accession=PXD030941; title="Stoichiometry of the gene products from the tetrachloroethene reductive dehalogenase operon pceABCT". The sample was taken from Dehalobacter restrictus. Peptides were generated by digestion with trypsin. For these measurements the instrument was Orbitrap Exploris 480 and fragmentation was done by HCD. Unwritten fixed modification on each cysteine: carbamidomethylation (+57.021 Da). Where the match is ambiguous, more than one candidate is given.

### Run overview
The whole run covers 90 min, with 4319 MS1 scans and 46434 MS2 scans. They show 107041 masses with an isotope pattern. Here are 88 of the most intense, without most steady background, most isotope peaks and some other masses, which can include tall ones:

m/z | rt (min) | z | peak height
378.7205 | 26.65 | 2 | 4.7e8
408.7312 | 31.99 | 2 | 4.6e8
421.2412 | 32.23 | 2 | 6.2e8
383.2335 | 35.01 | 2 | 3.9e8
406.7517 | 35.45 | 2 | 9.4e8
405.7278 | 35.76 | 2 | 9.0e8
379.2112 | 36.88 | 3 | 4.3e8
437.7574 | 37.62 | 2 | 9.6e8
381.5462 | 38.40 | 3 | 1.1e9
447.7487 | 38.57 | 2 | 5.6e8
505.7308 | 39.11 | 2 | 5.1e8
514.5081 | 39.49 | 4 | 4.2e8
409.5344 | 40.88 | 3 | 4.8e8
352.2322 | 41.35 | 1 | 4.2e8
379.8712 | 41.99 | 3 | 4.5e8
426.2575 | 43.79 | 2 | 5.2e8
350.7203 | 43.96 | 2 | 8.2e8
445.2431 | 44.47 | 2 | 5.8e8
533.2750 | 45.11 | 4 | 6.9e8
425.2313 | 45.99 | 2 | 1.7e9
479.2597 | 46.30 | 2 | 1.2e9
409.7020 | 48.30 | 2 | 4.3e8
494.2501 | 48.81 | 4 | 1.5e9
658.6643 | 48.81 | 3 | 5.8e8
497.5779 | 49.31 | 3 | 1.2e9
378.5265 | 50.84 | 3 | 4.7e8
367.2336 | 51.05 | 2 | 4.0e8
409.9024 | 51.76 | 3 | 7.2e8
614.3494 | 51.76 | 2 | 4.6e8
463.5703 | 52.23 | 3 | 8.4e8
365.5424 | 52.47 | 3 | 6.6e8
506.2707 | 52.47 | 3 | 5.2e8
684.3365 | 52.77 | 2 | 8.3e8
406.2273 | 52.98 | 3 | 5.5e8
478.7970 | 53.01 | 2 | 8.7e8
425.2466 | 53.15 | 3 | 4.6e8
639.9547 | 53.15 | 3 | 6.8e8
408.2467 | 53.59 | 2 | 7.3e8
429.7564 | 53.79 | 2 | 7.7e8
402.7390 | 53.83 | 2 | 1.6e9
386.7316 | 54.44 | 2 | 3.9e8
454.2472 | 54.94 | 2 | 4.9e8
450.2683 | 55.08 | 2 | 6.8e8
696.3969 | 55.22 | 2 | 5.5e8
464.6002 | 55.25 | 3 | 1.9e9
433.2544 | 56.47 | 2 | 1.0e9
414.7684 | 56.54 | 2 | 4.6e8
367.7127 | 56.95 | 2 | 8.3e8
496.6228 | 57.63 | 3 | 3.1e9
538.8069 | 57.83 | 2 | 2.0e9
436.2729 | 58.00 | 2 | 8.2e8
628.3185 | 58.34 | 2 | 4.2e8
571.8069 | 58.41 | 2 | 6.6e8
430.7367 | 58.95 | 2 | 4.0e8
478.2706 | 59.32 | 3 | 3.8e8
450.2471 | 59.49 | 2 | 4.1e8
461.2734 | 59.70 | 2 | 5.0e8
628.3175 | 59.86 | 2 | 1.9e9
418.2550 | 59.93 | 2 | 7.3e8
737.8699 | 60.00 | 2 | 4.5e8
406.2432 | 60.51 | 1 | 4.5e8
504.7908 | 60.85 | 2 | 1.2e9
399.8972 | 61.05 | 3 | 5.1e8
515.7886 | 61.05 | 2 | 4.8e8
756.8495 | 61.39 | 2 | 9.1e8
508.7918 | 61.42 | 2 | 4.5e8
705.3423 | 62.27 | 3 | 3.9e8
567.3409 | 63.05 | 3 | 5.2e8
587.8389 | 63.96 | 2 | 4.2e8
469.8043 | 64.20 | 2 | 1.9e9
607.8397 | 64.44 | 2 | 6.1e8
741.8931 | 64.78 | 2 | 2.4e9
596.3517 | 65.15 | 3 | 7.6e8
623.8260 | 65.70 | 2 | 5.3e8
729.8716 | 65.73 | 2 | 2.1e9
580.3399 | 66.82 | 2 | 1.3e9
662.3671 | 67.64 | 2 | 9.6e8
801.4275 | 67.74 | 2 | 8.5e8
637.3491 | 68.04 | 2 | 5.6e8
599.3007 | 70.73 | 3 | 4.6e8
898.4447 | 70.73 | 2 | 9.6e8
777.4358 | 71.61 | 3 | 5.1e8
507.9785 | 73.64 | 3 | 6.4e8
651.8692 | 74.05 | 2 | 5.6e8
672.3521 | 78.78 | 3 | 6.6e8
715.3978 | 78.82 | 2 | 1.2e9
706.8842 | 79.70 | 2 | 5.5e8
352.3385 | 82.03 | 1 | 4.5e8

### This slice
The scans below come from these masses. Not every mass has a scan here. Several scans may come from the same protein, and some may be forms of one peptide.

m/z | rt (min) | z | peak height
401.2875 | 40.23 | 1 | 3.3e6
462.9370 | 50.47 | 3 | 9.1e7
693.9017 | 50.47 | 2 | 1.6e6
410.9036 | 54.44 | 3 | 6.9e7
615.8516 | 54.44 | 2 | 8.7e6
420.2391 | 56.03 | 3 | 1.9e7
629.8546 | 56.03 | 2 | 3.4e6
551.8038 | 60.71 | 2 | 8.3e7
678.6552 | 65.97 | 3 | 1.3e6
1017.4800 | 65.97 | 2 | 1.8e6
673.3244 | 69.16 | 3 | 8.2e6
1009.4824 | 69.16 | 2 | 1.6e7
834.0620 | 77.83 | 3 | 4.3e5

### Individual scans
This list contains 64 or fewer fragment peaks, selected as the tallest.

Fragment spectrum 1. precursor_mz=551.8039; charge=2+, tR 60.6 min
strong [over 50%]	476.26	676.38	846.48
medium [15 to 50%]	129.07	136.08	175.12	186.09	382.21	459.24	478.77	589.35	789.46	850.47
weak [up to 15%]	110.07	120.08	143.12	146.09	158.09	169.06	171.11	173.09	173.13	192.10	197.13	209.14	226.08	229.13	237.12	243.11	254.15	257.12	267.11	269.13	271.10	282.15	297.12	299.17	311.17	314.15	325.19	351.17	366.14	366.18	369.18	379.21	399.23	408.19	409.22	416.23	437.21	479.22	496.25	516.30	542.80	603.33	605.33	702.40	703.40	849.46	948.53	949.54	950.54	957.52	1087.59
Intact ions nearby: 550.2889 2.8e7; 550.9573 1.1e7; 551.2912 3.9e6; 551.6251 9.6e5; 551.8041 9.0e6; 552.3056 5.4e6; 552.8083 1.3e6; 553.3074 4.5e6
Matched peaks: 120.08 immonium F, 129.07 b(2), 143.12 internal GL-CO, 158.09 y(1)-NH3, 171.11 internal GL, 175.12 y(1), 186.09 internal GQ, 229.13 a(3), 243.11 internal GQG, 257.12 b(3), 297.12 b(4)-NH3, 299.17 internal QGL, 314.15 b(4), 379.21 y(3), 409.22 b(5)-H2O, 459.24 y(4)-NH3, 476.26 y(4), 478.77 y(9)-H2O++, 496.25 b(6)-H2O, 542.80 precursor-H2O++, 589.35 y(5), 676.38 y(6), 789.46 y(7), 846.48 y(8), 957.52 y(9)-NH3
Interpretation: AGQGLSIPGFR [secure]
Protein: Trigger factor (tig, A0A857DJN7)
Probably co-isolated: YTAVEHVFVSPMLR/3 at m/z 550.29, with 516.30 y(4), 603.33 y(5), 702.40 y(6), 849.46 y(7), 948.53 y(8)

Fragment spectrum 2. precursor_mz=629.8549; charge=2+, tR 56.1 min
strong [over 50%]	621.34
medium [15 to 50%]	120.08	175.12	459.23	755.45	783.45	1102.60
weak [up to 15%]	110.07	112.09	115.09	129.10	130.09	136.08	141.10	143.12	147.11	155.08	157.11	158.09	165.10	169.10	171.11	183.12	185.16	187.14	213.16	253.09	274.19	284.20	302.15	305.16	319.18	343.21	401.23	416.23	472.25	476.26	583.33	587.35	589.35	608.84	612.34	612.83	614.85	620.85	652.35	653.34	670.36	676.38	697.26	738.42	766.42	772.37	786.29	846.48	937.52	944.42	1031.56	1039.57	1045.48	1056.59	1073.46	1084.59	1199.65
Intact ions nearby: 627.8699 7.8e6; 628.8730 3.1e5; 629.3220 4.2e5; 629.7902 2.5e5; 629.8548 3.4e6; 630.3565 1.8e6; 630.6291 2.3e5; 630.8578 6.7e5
Compared with scan 1, this peptide measures about 156.10 Da heavier. The peaks in common include scan 1's y(1), y(4), y(5), y(6) and y(8).
Matched peaks: 112.09 immonium R-NH3, 120.08 immonium F, 143.12 internal GL-CO, 155.08 internal PG, 157.11 y(1)-H2O, 158.09 y(1)-NH3, 171.11 internal GL, 175.12 y(1), 302.15 internal PGF, 305.16 y(2)-NH3, 459.23 y(4)-NH3, 476.26 y(4), 583.33 b(6), 589.35 y(5), 620.85 precursor-H2O++, 621.34 precursor-NH3++, 652.35 b(7)-H2O, 653.34 b(7)-NH3, 670.36 b(7), 676.38 y(6), 755.45 a(8), 766.42 b(8)-NH3, 783.45 b(8), 846.48 y(8), 937.52 b(10), 1031.56 y(10), 1056.59 a(11), 1084.59 b(11), 1102.60 y(11)
Interpretation: RAGQGLSIPGFR [secure]
Protein: Trigger factor (tig, A0A857DJN7)

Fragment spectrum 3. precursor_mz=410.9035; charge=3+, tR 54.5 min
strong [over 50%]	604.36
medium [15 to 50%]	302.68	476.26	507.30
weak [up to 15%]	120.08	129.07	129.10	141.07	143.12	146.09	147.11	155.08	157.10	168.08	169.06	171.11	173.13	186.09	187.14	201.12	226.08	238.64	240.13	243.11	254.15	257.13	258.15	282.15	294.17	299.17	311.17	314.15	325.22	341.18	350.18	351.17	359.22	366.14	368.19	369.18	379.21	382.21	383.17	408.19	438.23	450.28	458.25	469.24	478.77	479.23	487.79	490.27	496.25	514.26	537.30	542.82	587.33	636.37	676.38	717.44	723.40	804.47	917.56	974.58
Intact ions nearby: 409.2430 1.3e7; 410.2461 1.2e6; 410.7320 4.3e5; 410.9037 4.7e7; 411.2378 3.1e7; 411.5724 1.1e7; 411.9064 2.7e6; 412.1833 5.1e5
Relative to scan 1, this peptide measures about 128.10 Da heavier. The peaks in common include that scan's b(2), b(3) and b(4). Shifted by that mass: scan 1's y(3) to 507.30 (y(4) here), y(4) to 604.36 (y(5) here), y(5) to 717.44 (y(6) here), y(6) to 804.47 (y(7) here), y(7) to 917.56 (y(8) here).
Matched peaks: 120.08 immonium F, 129.07 b(2), 129.10 y(1)-H2O, 143.12 internal GL-CO, 147.11 y(1), 155.08 internal PG, 171.11 internal GL, 173.13 internal LS-CO, 186.09 internal GQ, 201.12 internal LS, 240.13 internal GLS-H2O, 243.11 internal GQG, 257.13 b(3), 258.15 internal GLS, 294.17 y(5)-NH3++, 299.17 internal QGL, 302.68 y(5)++, 314.15 b(4), 359.22 y(6)++, 450.28 y(3), 458.25 internal PGFR, 487.79 y(9)++, 490.27 y(4)-NH3, 496.25 b(6)-H2O, 507.30 y(4), 514.26 b(6), 542.82 y(10)-H2O++, 587.33 y(5)-NH3, 604.36 y(5), 717.44 y(6), 804.47 y(7), 917.56 y(8), 974.58 y(9)
Interpretation: AGQGLSIPGFRK [secure]
Protein: Trigger factor (tig, A0A857DJN7)

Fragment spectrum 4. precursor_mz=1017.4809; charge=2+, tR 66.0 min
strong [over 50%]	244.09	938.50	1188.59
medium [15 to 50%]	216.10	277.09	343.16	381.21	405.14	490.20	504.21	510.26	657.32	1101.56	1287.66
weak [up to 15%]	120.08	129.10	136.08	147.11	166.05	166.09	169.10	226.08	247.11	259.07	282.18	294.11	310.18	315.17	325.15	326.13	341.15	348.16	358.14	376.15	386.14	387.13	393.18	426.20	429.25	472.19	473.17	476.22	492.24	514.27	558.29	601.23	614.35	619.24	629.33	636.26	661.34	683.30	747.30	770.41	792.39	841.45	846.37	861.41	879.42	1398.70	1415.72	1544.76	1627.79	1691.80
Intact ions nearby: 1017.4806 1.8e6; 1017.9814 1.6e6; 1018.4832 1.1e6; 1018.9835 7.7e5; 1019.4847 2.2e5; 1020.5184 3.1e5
Matched peaks: 120.08 immonium F, 129.10 y(1)-H2O, 136.08 immonium Y, 147.11 y(1), 169.10 internal PA, 216.10 a(2), 226.08 b(2)-H2O, 244.09 b(2), 247.11 internal VM(+15.99), 259.07 internal M(+15.99)E-H2O, 277.09 internal M(+15.99)E, 282.18 internal PAL, 310.18 y(2), 315.17 a(3), 325.15 b(3)-H2O, 326.13 b(3)-NH3, 343.16 b(3), 348.16 internal SYP, 358.14 internal EVM(+15.99)-H2O, 376.15 internal EVM(+15.99), 381.21 y(3), 387.13 internal M(+15.99)EQ-H2O, 405.14 internal M(+15.99)EQ, 426.20 b(4)-CH4SO, 429.25 internal PALF, 472.19 b(4)-H2O, 473.17 b(4)-NH3, 490.20 b(4), 492.24 y(4)-H2O, 504.21 internal VM(+15.99)EQ, 510.26 y(4), 558.29 internal PALFE, 601.23 b(5)-H2O, 619.24 b(5), 629.33 internal PALFEA, 657.32 y(5), 683.30 b(6)-CH4SO, 747.30 b(6), 770.41 y(6), 841.45 y(7), 846.37 b(7), 938.50 y(8), 1101.56 y(9), 1188.59 y(10), 1287.66 y(11), 1398.70 y(12)-NH3, 1415.72 y(12), 1544.76 y(13), 1627.79 y(14)-CH4SO, 1691.80 y(14)
Interpretation: NEVM(+15.99)EQVSYPALFEAYK [secure]
Protein: Trigger factor (tig, A0A857DJN7)

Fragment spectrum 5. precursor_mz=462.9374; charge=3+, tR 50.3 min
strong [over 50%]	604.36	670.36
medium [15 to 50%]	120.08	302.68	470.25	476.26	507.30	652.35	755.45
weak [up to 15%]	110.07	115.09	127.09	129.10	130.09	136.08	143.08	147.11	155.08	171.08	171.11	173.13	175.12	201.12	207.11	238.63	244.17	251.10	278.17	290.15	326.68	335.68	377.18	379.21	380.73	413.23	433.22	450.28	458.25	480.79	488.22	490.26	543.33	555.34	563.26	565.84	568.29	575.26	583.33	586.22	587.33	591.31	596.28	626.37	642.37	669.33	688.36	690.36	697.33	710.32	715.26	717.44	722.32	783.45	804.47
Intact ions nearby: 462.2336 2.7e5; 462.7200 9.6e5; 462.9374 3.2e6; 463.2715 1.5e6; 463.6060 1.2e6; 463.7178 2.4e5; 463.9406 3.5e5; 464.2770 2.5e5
Against scan 2, this peptide measures about 128.10 Da heavier. Shared peaks include that scan's b(6), b(7) and b(8). Shifted by that mass: scan 2's y(4) to 604.36 (y(5) here), y(5) to 717.44 (y(6) here), y(6) to 804.47 (y(7) here).
Matched peaks: 120.08 immonium F, 127.09 internal PG-CO, 129.10 y(1)-H2O, 130.09 y(1)-NH3, 147.11 y(1), 155.08 internal PG, 171.11 internal GL, 173.13 internal LS-CO, 201.12 internal LS, 207.11 b(4)++, 302.68 y(5)++, 326.68 b(7)-H2O++, 335.68 b(7)++, 413.23 b(4), 450.28 y(3), 458.25 internal PGFR, 470.25 b(5), 507.30 y(4), 555.34 a(6), 583.33 b(6), 587.33 y(5)-NH3, 604.36 y(5), 642.37 a(7), 652.35 b(7)-H2O, 670.36 b(7), 717.44 y(6), 755.45 a(8), 783.45 b(8), 804.47 y(7)
Interpretation: RAGQGLSIPGFRK [secure]
Protein: Trigger factor (tig, A0A857DJN7)
Probably co-isolated: REFYTPTLSDR/3 at m/z 462.23, with 175.12 y(1), 290.15 y(2), 377.18 y(3), 433.22 b(3), 490.26 y(4), 591.31 y(5), 596.28 b(4), 688.36 y(6), 697.33 b(5)

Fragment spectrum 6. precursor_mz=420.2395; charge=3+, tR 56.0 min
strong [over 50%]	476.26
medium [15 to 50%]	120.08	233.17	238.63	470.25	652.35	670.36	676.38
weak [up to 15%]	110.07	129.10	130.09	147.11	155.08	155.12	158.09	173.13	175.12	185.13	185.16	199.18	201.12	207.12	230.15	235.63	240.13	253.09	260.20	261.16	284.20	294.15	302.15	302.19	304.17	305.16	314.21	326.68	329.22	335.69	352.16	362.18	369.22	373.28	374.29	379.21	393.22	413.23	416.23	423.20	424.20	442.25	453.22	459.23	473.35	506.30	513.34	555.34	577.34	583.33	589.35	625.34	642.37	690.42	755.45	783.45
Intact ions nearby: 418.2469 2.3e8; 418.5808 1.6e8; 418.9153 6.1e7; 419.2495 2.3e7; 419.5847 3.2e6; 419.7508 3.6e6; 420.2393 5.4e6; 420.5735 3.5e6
Same neutral mass as scan 2, in a different charge state and at about the same time. The peaks in common include scan 2's b(6), b(7), b(8), y(1), y(4), y(5) and y(6).
Matched peaks: 120.08 immonium F, 155.08 internal PG, 158.09 y(1)-NH3, 173.13 internal LS-CO, 175.12 y(1), 201.12 internal LS, 207.12 b(4)++, 235.63 b(5)++, 238.63 y(4)++, 302.15 internal PGF, 305.16 y(2)-NH3, 314.21 internal LSI, 326.68 b(7)-H2O++, 335.69 b(7)++, 362.18 y(3)-NH3, 379.21 y(3), 413.23 b(4), 442.25 a(5), 453.22 b(5)-NH3, 459.23 y(4)-NH3, 470.25 b(5), 476.26 y(4), 555.34 a(6), 583.33 b(6), 589.35 y(5), 642.37 a(7), 652.35 b(7)-H2O, 670.36 b(7), 676.38 y(6), 755.45 a(8), 783.45 b(8)
Interpretation: RAGQGLSIPGFR [secure]
Protein: Trigger factor (tig, A0A857DJN7)

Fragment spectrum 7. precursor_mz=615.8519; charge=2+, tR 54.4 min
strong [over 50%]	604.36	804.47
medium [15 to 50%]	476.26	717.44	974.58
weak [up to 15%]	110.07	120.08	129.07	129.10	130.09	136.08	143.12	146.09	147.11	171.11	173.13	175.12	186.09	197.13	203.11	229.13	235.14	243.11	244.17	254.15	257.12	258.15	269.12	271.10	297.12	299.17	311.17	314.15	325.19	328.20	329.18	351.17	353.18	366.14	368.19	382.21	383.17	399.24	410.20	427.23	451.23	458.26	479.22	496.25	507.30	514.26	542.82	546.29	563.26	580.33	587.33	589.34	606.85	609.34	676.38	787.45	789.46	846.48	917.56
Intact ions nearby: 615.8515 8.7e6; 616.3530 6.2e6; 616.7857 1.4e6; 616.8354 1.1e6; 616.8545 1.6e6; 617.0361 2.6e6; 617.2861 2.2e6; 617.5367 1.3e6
The same neutral mass as scan 3, at another charge and at about the same time. Recurring here: that scan's b(6), y(1), y(4), y(5), y(6), y(7), y(8) and y(9).
Matched peaks: 120.08 immonium F, 129.07 b(2), 129.10 y(1)-H2O, 130.09 y(1)-NH3, 143.12 internal GL-CO, 147.11 y(1), 171.11 internal GL, 186.09 internal GQ, 229.13 a(3), 243.11 internal GQG, 257.12 b(3), 258.15 internal GLS, 297.12 b(4)-NH3, 299.17 internal QGL, 314.15 b(4), 399.24 a(5), 410.20 b(5)-NH3, 427.23 b(5), 496.25 b(6)-H2O, 507.30 y(4), 514.26 b(6), 542.82 y(10)-H2O++, 580.33 y(11)++, 587.33 y(5)-NH3, 604.36 y(5), 606.85 precursor-H2O++, 609.34 b(7)-H2O, 717.44 y(6), 787.45 y(7)-NH3, 804.47 y(7), 917.56 y(8), 974.58 y(9)
Interpretation: AGQGLSIPGFRK [secure]
Protein: Trigger factor (tig, A0A857DJN7)

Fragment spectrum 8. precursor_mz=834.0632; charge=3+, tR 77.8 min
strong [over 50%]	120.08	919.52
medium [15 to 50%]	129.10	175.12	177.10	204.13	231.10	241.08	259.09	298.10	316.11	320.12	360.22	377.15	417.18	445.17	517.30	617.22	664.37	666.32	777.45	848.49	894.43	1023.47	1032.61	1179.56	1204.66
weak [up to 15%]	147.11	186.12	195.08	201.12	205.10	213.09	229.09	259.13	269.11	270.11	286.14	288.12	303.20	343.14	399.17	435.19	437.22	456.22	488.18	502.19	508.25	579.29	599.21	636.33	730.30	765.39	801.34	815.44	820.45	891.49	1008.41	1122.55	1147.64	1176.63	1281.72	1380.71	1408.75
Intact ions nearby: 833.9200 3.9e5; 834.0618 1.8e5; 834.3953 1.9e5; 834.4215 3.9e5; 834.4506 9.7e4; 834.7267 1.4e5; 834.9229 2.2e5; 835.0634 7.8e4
Matched peaks: 120.08 immonium F, 175.12 y(1), 229.09 b(2), 286.14 internal GVE, 343.14 b(3), 437.22 y(3), 456.22 b(4), 508.25 y(4), 579.29 y(5), 666.32 y(6), 765.39 y(7), 894.43 y(8), 1008.41 b(8), 1023.47 y(9), 1122.55 y(10), 1179.56 y(11)
Interpretation: NNNIYEMEITVGVEEVSAAFDR [secure]
Protein: Trigger factor (tig, A0A857DJN7)

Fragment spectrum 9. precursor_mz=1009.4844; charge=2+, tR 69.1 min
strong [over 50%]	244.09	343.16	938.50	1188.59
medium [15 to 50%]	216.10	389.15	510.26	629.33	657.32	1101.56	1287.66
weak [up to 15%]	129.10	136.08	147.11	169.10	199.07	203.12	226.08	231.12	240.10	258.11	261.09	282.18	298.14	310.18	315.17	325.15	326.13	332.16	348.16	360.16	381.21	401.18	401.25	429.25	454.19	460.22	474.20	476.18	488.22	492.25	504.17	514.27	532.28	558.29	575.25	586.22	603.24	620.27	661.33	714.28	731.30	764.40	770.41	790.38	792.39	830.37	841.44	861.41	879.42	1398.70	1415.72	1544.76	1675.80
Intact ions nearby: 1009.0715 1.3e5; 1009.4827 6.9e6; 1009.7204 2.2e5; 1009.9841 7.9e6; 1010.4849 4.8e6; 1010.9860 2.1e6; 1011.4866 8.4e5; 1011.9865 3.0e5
Compared with scan 4, the neutral mass is about 15.99 Da lighter. Shared peaks include that scan's y(6), y(7), y(8), y(9), y(10), y(11), y(12) and y(13). Moved by the same mass: that scan's b(4) to 474.20, b(5) to 603.24, b(6) to 731.30, b(7) to 830.37, y(14) to 1675.80.
Matched peaks: 129.10 y(1)-H2O, 136.08 immonium Y, 147.11 y(1), 169.10 internal PA, 203.12 internal VM-CO, 216.10 a(2), 226.08 b(2)-H2O, 231.12 internal VM, 240.10 internal EQ-H2O, 244.09 b(2), 258.11 internal EQ, 261.09 internal ME, 282.18 internal PAL, 310.18 y(2), 315.17 a(3), 325.15 b(3)-H2O, 326.13 b(3)-NH3, 332.16 internal YPA, 343.16 b(3), 348.16 internal SYP, 360.16 internal EVM, 381.21 y(3), 389.15 internal MEQ, 429.25 internal PALF, 474.20 b(4), 488.22 internal VMEQ, 492.25 y(4)-H2O, 510.26 y(4), 558.29 internal PALFE, 575.25 a(5), 586.22 b(5)-NH3, 603.24 b(5), 629.33 internal PALFEA, 657.32 y(5), 714.28 b(6)-NH3, 731.30 b(6), 770.41 y(6), 830.37 b(7), 841.44 y(7), 879.42 y(15)-NH3++, 938.50 y(8), 1101.56 y(9), 1188.59 y(10), 1287.66 y(11), 1398.70 y(12)-NH3, 1415.72 y(12), 1544.76 y(13), 1675.80 y(14)
Interpretation: NEVMEQVSYPALFEAYK [secure]
Protein: Trigger factor (tig, A0A857DJN7)

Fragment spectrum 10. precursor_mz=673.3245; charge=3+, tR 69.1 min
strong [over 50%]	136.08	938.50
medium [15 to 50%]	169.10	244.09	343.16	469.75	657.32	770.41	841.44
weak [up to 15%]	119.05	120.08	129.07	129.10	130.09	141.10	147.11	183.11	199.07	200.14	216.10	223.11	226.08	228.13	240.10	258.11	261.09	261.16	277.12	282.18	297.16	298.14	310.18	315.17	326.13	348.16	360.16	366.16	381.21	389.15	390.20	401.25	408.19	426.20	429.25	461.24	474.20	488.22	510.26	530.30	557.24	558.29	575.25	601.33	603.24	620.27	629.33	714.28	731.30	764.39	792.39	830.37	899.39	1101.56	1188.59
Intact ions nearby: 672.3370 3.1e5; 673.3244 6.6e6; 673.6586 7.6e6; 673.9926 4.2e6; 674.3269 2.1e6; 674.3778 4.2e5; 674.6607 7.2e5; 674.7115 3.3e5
Same neutral mass as scan 9, at another charge and at about the same time. The peaks in common include that scan's y(3), y(4), y(5), y(6), y(7), y(8), y(9) and y(10).
Matched peaks: 120.08 immonium F, 129.10 y(1)-H2O, 130.09 y(1)-NH3, 136.08 immonium Y, 141.10 internal PA-CO, 147.11 y(1), 169.10 internal PA, 200.14 internal QV-CO, 216.10 a(2), 226.08 b(2)-H2O, 228.13 internal QV, 240.10 internal EQ-H2O, 244.09 b(2), 258.11 internal EQ, 261.09 internal ME, 261.16 internal LF, 277.12 internal FE, 282.18 internal PAL, 310.18 y(2), 315.17 a(3), 326.13 b(3)-NH3, 343.16 b(3), 348.16 internal SYP, 360.16 internal EVM, 381.21 y(3), 389.15 internal MEQ, 390.20 internal LFE, 429.25 internal PALF, 461.24 y(8)-NH3++, 469.75 y(8)++, 474.20 b(4), 488.22 internal VMEQ, 510.26 y(4), 558.29 internal PALFE, 575.25 a(5), 603.24 b(5), 629.33 internal PALFEA, 657.32 y(5), 714.28 b(6)-NH3, 731.30 b(6), 770.41 y(6), 830.37 b(7), 841.44 y(7), 899.39 b(8)-H2O, 938.50 y(8), 1101.56 y(9), 1188.59 y(10)
Interpretation: NEVMEQVSYPALFEAYK [secure]
Protein: Trigger factor (tig, A0A857DJN7)

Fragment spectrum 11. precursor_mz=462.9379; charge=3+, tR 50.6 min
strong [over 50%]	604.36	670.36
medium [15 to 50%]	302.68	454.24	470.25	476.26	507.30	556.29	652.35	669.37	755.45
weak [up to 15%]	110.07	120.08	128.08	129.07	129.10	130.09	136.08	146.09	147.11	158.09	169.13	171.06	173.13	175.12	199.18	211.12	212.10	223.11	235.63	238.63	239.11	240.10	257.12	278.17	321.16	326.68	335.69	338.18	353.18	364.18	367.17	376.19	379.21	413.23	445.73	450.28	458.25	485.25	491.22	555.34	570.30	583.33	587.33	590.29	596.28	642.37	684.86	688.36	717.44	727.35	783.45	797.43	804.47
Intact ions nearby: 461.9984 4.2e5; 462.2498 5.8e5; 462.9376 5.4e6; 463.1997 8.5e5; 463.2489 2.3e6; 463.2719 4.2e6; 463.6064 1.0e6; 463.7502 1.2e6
Same precursor as scan 5 and at about the same time. Shared peaks include scan 5's b(8), y(1), y(3), y(4), y(5), y(5)++, y(6) and y(7).
Matched peaks: 120.08 immonium F, 129.07 internal AG, 129.10 y(1)-H2O, 130.09 y(1)-NH3, 147.11 y(1), 211.12 b(2)-NH3, 235.63 b(5)++, 257.12 internal AGQ, 302.68 y(5)++, 326.68 b(7)-H2O++, 335.69 b(7)++, 413.23 b(4), 450.28 y(3), 458.25 internal PGFR, 470.25 b(5), 507.30 y(4), 555.34 a(6), 583.33 b(6), 587.33 y(5)-NH3, 604.36 y(5), 642.37 a(7), 652.35 b(7)-H2O, 670.36 b(7), 717.44 y(6), 755.45 a(8), 783.45 b(8), 804.47 y(7)
Interpretation: RAGQGLSIPGFRK [secure]
Protein: Trigger factor (tig, A0A857DJN7)

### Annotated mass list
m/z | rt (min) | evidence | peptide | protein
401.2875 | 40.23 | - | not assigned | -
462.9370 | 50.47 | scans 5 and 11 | RAGQGLSIPGFRK | tig
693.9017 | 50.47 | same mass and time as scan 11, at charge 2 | RAGQGLSIPGFRK | tig
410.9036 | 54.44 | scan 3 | AGQGLSIPGFRK | tig
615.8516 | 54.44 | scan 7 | AGQGLSIPGFRK | tig
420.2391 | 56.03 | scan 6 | RAGQGLSIPGFR | tig
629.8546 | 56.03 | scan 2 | RAGQGLSIPGFR | tig
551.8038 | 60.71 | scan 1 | AGQGLSIPGFR | tig
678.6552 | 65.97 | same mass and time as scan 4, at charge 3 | NEVM(+15.99)EQVSYPALFEAYK | tig
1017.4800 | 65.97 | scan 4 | NEVM(+15.99)EQVSYPALFEAYK | tig
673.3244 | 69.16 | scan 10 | NEVMEQVSYPALFEAYK | tig
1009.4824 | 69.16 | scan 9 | NEVMEQVSYPALFEAYK | tig
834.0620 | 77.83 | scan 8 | NNNIYEMEITVGVEEVSAAFDR | tig

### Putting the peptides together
- Scans 1, 2, 3, 4, 5, 6, 7, 8, 9, 10 and 11: 6 peptides of Trigger factor (tig, A0A857DJN7). These scans cover residues 9-30, 34-46 and 65-81 of its 449 residues.